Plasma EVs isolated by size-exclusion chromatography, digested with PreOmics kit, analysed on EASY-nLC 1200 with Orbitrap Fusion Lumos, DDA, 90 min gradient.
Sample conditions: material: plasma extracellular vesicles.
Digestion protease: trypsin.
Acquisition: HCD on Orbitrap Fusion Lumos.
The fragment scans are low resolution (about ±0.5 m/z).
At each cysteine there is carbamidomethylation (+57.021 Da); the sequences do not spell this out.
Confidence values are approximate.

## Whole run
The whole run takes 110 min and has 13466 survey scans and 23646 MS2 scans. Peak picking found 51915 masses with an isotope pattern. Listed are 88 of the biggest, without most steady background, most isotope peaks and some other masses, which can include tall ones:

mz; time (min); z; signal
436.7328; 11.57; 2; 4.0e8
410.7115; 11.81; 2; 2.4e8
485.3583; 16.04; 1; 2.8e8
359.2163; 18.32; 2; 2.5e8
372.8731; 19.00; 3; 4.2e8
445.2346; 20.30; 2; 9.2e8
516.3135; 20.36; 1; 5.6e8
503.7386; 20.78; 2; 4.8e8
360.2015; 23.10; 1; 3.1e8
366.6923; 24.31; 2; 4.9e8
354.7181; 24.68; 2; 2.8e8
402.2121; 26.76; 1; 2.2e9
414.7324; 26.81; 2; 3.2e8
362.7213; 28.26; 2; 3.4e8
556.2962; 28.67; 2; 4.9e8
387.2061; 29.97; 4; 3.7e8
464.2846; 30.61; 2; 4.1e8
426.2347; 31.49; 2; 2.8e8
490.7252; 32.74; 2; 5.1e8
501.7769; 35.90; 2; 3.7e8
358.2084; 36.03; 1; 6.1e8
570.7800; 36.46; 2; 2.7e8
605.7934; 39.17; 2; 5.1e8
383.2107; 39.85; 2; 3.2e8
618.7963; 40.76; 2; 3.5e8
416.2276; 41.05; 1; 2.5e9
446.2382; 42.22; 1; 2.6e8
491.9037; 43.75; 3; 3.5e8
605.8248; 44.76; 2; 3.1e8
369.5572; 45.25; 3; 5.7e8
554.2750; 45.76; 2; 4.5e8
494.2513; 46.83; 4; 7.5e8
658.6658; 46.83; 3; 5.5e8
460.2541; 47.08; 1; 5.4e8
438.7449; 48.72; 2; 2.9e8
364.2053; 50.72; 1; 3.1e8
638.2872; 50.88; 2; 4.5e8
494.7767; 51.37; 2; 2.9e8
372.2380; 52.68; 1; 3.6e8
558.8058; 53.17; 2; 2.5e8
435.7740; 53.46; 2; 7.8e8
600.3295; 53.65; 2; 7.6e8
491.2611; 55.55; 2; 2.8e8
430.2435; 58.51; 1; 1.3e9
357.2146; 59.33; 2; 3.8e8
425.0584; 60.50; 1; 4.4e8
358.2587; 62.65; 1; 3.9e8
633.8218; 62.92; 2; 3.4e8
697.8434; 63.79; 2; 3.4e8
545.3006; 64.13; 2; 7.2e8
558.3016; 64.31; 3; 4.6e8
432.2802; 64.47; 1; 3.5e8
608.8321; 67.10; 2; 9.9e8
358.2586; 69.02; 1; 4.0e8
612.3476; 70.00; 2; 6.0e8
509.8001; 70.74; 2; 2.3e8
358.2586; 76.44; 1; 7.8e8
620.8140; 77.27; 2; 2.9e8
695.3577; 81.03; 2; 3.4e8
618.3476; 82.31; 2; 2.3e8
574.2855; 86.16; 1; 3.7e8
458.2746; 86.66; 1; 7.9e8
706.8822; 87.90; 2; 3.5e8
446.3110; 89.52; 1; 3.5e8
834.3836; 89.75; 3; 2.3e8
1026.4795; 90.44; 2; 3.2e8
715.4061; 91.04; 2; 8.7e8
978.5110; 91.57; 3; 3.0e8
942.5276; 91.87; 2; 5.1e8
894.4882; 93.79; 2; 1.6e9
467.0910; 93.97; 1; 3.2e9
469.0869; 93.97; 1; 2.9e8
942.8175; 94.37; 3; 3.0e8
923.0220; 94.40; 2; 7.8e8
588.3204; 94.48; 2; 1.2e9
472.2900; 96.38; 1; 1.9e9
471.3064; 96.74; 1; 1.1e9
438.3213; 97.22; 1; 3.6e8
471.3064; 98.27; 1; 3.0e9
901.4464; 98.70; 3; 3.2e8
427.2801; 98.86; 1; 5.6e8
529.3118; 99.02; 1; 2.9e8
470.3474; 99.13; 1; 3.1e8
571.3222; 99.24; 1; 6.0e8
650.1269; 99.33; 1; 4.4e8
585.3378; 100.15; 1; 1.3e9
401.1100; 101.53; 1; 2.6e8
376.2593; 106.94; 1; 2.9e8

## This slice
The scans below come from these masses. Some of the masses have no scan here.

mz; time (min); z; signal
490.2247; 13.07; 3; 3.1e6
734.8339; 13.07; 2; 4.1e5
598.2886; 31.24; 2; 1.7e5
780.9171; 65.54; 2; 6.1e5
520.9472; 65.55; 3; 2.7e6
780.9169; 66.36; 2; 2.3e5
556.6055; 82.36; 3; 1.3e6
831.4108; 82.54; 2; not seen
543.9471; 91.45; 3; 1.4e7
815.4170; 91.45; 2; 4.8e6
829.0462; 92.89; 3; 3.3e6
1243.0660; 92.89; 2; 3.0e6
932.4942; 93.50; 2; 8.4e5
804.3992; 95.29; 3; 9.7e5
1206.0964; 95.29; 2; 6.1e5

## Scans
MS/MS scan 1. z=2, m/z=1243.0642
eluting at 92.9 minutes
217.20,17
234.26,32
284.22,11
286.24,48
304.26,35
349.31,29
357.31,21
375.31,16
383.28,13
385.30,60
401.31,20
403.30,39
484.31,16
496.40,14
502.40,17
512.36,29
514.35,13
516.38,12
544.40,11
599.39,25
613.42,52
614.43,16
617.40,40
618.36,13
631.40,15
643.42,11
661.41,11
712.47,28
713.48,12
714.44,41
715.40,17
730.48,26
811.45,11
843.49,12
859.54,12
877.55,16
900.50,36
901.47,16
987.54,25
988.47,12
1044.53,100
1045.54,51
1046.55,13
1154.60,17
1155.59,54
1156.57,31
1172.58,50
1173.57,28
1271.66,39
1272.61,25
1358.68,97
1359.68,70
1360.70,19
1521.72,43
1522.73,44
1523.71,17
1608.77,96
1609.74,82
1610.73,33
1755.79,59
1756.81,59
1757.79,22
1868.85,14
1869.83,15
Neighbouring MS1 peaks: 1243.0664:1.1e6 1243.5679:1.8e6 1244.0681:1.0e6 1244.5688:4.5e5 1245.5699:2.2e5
Interpreted peaks: b2 = 217.20, y2 = 234.26, b3-H2O = 286.24, b3 = 304.26, y3 = 349.31, a4 = 375.31, b4-H2O = 385.30, b4 = 403.30, b5-H2O = 484.31, b5 = 502.40, y4 = 512.36, b6-H2O = 599.39, y5 = 613.42, y5 isotope = 614.43, b6 = 617.40, b6 isotope = 618.36, b7-H2O = 712.47, b7-H2O isotope = 713.48, y6 = 714.44, y6 isotope = 715.40, b7 = 730.48, y7 = 843.49, b8-H2O = 859.54, b8 = 877.55, y8 = 900.50, y8 isotope = 901.47, y9 = 987.54, y9 isotope = 988.47, y10 = 1044.53, y10 isotope = 1045.54, y11-H2O = 1154.60, y11-NH3 = 1155.59, y11-NH3 isotope = 1156.57, y11 = 1172.58, y11 isotope = 1173.57, y12 = 1271.66, y12 isotope = 1272.61, y13 = 1358.68, y13 isotope = 1359.68, y14 = 1521.72, y14 isotope = 1522.73, y15 = 1608.77, y15 isotope = 1609.74, y16 = 1755.79, y16 isotope = 1756.81, y17 = 1868.85, y17 isotope = 1869.83
Leading candidate: TDSVVDLFSYSVQGSGETTYDSK
Conf.: 0.99
Other contenders: none close

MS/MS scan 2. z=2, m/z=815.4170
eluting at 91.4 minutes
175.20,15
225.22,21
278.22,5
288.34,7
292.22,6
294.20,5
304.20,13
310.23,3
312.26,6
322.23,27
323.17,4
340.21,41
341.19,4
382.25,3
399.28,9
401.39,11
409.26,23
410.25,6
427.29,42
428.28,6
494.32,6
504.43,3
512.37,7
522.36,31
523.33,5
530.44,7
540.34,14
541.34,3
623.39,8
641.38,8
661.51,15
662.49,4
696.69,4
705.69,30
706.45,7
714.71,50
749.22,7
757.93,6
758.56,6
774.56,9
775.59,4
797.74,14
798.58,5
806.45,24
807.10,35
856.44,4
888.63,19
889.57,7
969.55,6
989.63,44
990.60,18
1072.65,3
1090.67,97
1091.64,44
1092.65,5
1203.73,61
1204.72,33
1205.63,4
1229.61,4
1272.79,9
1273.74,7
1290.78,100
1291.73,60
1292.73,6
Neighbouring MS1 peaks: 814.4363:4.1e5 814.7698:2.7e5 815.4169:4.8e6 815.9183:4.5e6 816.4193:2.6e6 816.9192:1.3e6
Interpreted peaks: y1 or a2 = 175.20, y2 = 288.34, a3 = 312.26, b3-H2O = 322.23, b3 = 340.21, a4 = 399.28, y3 = 401.39, b4-H2O = 409.26, b4 = 427.29, b4 isotope = 428.28, b5-H2O = 522.36, y4 = 530.44, b5 = 540.34, b5 isotope = 541.34, b6-H2O = 623.39, b6 = 641.38, y5 = 661.51, y5 isotope = 662.49, y12-H2O++ = 705.69, y12++ = 714.71, y13++ = 757.93, y6 = 774.56, y6 isotope = 775.59, parent-H2O++ = 806.45, b8 = 856.44, y7 = 888.63, y7 isotope = 889.57, b9 = 969.55, y8 = 989.63, y8 isotope = 990.60, y9 = 1090.67, y9 isotope = 1091.64, y10 = 1203.73, y10 isotope = 1204.72, b11 = 1229.61, y11-H2O = 1272.79, y11 = 1290.78, y11 isotope = 1291.73
Leading candidate: DSHSLTTNIMEILR
Conf.: 0.99
Other contenders: none close

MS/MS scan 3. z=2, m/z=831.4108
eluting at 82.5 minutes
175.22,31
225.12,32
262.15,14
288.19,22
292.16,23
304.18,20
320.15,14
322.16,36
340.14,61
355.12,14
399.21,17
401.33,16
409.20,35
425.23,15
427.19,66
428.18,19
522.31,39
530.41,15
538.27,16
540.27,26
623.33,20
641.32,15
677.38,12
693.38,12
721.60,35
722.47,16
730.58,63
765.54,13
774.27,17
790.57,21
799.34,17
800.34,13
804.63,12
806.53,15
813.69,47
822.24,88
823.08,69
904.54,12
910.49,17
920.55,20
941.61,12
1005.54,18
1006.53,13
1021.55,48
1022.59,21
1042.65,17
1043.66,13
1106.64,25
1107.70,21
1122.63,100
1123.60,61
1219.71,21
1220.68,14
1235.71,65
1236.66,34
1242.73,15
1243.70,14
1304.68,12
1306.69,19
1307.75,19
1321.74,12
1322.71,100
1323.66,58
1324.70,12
Against scan 2, the neutral mass is about 31.99 Da heavier. The peaks in common include that scan's b3, b4, b5, b6, y2, y3 and y4. Shifted by that mass: scan 2's y5 to 693.38, y6 to 806.53, y7 to 920.55, y8 to 1021.55, y9 to 1122.63.
Interpreted peaks: y1 = 175.22, y2 = 288.19, b3-H2O = 322.16, b3 = 340.14, a4 = 399.21, y3 = 401.33, b4-H2O = 409.20, b4 = 427.19, b4 isotope = 428.18, b5-H2O = 522.31, y4 = 530.41, b5 = 540.27, b6-H2O = 623.33, b6 = 641.32, y5 = 693.38, y12++ = 730.58, y6 = 806.53, parent-H2O++ = 822.24, y7 = 920.55, y8 = 1021.55, y8 isotope = 1022.59, y9 = 1122.63, y9 isotope = 1123.60, y10 = 1235.71, y10 isotope = 1236.66, y11-H2O = 1304.68, y11 = 1322.71, y11 isotope = 1323.66
Leading candidate: DSHSLTTNIM(+31.99)EILR
Conf.: 0.90
Other contenders: none close

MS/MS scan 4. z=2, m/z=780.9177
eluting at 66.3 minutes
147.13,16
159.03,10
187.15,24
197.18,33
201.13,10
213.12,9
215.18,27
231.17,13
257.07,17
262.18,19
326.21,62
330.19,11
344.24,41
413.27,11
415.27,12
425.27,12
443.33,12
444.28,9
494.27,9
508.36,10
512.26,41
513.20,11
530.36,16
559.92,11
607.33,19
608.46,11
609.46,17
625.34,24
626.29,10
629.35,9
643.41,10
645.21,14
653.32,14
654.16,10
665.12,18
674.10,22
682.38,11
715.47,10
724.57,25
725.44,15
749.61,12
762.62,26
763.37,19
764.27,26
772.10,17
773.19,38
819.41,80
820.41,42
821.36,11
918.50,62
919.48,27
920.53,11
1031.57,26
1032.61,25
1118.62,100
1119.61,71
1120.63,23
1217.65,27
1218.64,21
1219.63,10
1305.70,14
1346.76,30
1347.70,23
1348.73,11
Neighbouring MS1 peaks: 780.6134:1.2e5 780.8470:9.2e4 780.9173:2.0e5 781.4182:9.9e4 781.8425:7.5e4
Interpreted peaks: y1 = 147.13, a2 = 187.15, b2-H2O = 197.18, b2 = 215.18, y2 = 262.18, b3-H2O = 326.21, b3 = 344.24, a4 = 415.27, y3 or b4-H2O = 425.27, b4 = 443.33, y4-H2O = 494.27, y4 = 512.26, y4 isotope = 513.20, b5 = 530.36, y10++ or b11-H2O++ = 559.92, y5-H2O = 607.33, y11++ = 609.46, y5 or b6-H2O = 625.34, b6 = 643.41, y12++ = 674.10, y13++ or b7-H2O = 724.57, parent-H2O++ = 772.10, y7 = 819.41, y7 isotope = 820.41, y8 = 918.50, y8 isotope = 919.48, y9 = 1031.57, y10 = 1118.62, y10 isotope = 1119.61, y11 = 1217.65, y11 isotope = 1218.64, y12 = 1346.76, y12 isotope = 1347.70
Leading candidate: ITEVSLVGHLSYDK
Conf.: 0.99
Other contenders: none close

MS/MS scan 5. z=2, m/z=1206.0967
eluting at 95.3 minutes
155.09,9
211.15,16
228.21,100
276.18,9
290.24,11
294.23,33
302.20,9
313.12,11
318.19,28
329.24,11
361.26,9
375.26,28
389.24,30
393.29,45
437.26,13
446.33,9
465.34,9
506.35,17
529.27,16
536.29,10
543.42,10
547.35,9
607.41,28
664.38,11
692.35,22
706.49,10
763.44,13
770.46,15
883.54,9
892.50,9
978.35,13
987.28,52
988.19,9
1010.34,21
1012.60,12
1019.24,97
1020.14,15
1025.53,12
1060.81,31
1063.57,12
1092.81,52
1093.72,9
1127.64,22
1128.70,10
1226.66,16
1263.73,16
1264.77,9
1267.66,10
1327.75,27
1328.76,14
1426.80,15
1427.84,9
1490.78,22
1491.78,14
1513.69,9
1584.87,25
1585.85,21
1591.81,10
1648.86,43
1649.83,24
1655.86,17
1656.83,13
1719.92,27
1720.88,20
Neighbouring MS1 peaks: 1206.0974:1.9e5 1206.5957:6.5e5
Interpreted peaks: b2-NH3 = 211.15, b2 = 228.21, y2-H2O = 276.18, y2 = 294.23, b3 = 375.26, y3 = 393.29, y4 = 506.35, b5 = 529.27, y5 = 607.41, a6 or y11++ = 664.38, b6 = 692.35, b7 = 763.44, y6 = 770.46, y7 = 883.54, y8 = 1012.60, y18++ = 1019.24, y19++ = 1092.81, y9 = 1127.64, y9 isotope = 1128.70, y10 = 1226.66, b12-NH3 = 1267.66, y11 = 1327.75, y11 isotope = 1328.76, y12 = 1490.78, y12 isotope = 1491.78, y13 = 1591.81, y14 = 1648.86, y14 isotope = 1649.83, y15 = 1719.92, y15 isotope = 1720.88
Leading candidate: VQFPGYAGTYTVDELYTIVM(+15.99)K
Conf.: 0.99
Other contenders: none close

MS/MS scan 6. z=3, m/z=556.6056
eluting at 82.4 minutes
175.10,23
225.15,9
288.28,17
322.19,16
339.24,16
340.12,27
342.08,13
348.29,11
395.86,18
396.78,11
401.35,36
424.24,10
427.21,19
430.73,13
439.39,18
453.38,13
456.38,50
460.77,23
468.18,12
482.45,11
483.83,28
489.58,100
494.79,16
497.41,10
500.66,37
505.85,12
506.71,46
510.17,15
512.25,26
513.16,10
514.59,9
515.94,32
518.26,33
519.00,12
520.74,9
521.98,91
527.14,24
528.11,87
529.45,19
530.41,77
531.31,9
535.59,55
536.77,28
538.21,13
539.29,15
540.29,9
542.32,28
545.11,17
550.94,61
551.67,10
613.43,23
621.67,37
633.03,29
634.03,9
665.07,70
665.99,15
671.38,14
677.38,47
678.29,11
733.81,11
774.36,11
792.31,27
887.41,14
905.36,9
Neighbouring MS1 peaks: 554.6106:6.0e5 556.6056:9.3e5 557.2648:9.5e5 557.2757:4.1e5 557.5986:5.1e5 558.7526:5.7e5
Interpreted peaks: none made
Leading candidate: no confident match

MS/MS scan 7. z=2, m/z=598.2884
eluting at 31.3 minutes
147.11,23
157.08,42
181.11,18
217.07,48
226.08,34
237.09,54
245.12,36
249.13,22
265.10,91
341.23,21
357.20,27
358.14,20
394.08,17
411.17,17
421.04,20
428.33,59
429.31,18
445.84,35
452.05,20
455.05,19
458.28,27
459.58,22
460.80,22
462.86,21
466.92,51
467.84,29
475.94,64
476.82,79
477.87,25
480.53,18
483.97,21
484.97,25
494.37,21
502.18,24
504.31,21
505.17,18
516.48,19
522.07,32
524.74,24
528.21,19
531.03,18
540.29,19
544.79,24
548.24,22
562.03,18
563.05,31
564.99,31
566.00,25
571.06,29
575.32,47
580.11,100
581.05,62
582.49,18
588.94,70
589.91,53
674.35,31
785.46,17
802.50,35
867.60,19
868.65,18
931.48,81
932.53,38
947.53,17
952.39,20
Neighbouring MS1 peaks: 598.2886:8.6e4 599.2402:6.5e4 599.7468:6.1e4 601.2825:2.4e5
Interpreted peaks: y1 = 147.11, a2 = 237.09, b2 = 265.10, b3 = 394.08, y4 = 428.33, y4 isotope = 429.31, b4 = 522.07, y5 = 575.32, parent-H2O++ = 588.94, y6 = 674.35, y7-NH3 = 785.46, y7 = 802.50, y8 = 931.48, y8 isotope = 932.53
Leading candidate: TM(+31.99)EQVM(+15.99)PALK
Conf.: 0.85
Other contenders: none close

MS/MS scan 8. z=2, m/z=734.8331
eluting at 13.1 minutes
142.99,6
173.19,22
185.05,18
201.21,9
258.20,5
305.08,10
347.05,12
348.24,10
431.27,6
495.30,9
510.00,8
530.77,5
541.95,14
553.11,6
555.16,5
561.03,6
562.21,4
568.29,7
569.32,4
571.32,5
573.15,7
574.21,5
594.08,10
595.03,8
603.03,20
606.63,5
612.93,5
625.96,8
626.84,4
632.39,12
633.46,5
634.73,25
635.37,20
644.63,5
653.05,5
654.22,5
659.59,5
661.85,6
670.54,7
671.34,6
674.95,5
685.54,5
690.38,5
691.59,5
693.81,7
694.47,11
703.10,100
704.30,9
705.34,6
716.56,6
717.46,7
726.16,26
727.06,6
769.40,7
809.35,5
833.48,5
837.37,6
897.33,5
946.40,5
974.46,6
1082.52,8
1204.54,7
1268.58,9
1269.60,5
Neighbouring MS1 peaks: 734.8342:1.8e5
Interpreted peaks: a2 = 173.19, b2 = 201.21, b3 = 258.20, y4 = 348.24, y5 = 495.30, y10++ = 541.95, y12-H2O++ = 625.96, y6 = 632.39, y6 isotope = 633.46, y12++ = 634.73, parent-H2O++ = 726.16, y7 = 769.40, b8 = 837.37, b9 = 974.46, y10 = 1082.52, y12 = 1268.58, y12 isotope = 1269.60
Leading candidate: SIGEGQQHHM(+15.99)GGSK
Conf.: 0.99
Other contenders: none close

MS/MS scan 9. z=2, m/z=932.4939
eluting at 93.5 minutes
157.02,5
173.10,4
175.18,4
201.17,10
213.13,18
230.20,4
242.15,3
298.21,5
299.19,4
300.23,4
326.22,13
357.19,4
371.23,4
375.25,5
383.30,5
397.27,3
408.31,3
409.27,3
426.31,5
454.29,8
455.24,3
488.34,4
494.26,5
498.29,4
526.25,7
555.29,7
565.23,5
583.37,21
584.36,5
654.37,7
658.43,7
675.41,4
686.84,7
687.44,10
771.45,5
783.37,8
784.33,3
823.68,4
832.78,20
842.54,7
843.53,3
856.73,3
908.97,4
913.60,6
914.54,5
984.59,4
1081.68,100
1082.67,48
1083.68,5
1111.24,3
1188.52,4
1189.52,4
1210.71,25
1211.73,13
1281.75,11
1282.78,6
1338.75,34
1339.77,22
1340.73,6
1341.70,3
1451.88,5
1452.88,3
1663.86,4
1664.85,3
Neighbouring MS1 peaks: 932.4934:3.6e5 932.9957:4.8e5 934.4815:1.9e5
Interpreted peaks: a2 = 173.10, y1 = 175.18, b2 = 201.17, b3 = 298.21, y3-H2O = 357.19, y3 = 375.25, y4 = 488.34, a5 = 498.29, b5 = 526.25, a6 = 555.29, b6-H2O = 565.23, b6 or y5-H2O = 583.37, b7 = 654.37, y6 = 658.43, y7 = 771.45, b8 = 783.37, b8 isotope = 784.33, y17++ = 832.78, y8 = 842.54, y8 isotope = 843.53, y9 = 913.60, y10 = 984.59, y11 = 1081.68, y11 isotope = 1082.67, y12 = 1210.71, y12 isotope = 1211.73, y13 = 1281.75, y13 isotope = 1282.78, y14 = 1338.75, y14 isotope = 1339.77, y15 = 1451.88, y15 isotope = 1452.88, y17 = 1663.86, y17 isotope = 1664.85
Leading candidate: AEPDLGAEPAAALGLLAER
Conf.: 0.99
Other contenders: none close

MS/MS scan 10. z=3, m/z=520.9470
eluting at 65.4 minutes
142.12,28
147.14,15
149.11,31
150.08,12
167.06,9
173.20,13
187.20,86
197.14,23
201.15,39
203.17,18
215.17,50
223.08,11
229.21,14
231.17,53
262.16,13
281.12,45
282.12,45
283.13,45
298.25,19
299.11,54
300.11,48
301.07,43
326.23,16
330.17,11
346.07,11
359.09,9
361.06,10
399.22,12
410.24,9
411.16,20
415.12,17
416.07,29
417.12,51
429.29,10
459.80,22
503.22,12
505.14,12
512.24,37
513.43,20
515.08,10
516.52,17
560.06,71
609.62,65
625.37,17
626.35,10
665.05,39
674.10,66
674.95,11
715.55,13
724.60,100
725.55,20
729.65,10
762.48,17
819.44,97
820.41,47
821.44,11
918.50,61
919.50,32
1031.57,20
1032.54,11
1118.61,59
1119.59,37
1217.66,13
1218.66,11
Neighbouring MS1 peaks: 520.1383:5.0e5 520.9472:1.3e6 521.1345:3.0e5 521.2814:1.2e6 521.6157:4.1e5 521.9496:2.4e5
Same neutral mass as scan 4, in a different charge state. Recurring here: that scan's y4, y7, y8, y9, y10, y11, y11++ and y12++.
Interpreted peaks: y1 = 147.14, a2 = 187.20, b2-H2O = 197.14, b2 = 215.17, y2 = 262.16, b3-H2O = 326.23, y7++ = 410.24, y8++ or b9-H2O++ = 459.80, y4 = 512.24, parent-H2O+++ = 515.08, y9++ or b10-H2O++ = 516.52, y10++ = 560.06, y11++ = 609.62, y5 = 625.37, y12++ = 674.10, y13-H2O++ = 715.55, y13++ = 724.60, y6 = 762.48, y7 = 819.44, y7 isotope = 820.41, y8 = 918.50, y8 isotope = 919.50, y9 = 1031.57, y9 isotope = 1032.54, y10 = 1118.61, y10 isotope = 1119.59, y11 = 1217.66, y11 isotope = 1218.66
Leading candidate: ITEVSLVGHLSYDK
Conf.: 0.99
Other contenders: none close

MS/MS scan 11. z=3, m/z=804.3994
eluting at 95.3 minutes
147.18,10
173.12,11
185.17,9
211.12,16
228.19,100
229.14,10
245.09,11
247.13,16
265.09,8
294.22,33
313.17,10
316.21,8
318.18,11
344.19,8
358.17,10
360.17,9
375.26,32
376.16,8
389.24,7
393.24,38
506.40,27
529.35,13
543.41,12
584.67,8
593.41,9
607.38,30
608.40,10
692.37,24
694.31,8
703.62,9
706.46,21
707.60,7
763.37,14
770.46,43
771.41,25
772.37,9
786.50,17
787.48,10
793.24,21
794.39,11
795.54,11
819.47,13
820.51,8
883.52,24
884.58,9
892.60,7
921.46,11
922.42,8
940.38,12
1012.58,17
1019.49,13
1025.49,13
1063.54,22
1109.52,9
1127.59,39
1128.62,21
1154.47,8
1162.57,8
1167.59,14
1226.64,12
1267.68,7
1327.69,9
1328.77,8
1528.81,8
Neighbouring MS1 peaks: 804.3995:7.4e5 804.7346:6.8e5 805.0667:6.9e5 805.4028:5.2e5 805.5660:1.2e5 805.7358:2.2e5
The same neutral mass as scan 5, at another charge and at about the same time. The peaks in common include that scan's y5, y6, y7, y8, y9, y10, y11 and y18++.
Interpreted peaks: y1 = 147.18, b2-NH3 = 211.12, b2 = 228.19, y2 = 294.22, b3-NH3 = 358.17, b3 = 375.26, b3 isotope = 376.16, y3 = 393.24, y4 = 506.40, b5 = 529.35, b11++ = 593.41, y5 = 607.38, y5 isotope = 608.40, b6 = 692.37, b7 = 763.37, y6 = 770.46, y6 isotope = 771.41, y7 = 883.52, y7 isotope = 884.58, b9 = 921.46, b9 isotope = 922.42, y8 = 1012.58, y18++ = 1019.49, y9-H2O = 1109.52, y9 = 1127.59, y9 isotope = 1128.62, b11-H2O = 1167.59, y10 = 1226.64, b12-NH3 = 1267.68, y11 = 1327.69, y11 isotope = 1328.77, b14 = 1528.81
Leading candidate: VQFPGYAGTYTVDELYTIVM(+15.99)K
Conf.: 0.99
Other contenders: none close

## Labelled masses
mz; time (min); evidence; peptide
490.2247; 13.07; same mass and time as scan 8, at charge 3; SIGEGQQHHM(+15.99)GGSK
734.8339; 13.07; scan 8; SIGEGQQHHM(+15.99)GGSK
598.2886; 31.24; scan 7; TM(+31.99)EQVM(+15.99)PALK
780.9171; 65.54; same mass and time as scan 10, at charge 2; ITEVSLVGHLSYDK
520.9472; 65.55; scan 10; ITEVSLVGHLSYDK
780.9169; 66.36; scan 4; ITEVSLVGHLSYDK
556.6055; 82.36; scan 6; unlabelled
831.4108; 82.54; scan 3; DSHSLTTNIM(+31.99)EILR
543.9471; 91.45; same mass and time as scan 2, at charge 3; DSHSLTTNIMEILR
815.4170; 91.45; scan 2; DSHSLTTNIMEILR
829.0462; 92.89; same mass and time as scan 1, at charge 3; TDSVVDLFSYSVQGSGETTYDSK
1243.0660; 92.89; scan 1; TDSVVDLFSYSVQGSGETTYDSK
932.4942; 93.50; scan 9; AEPDLGAEPAAALGLLAER
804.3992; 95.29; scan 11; VQFPGYAGTYTVDELYTIVM(+15.99)K
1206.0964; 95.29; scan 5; VQFPGYAGTYTVDELYTIVM(+15.99)K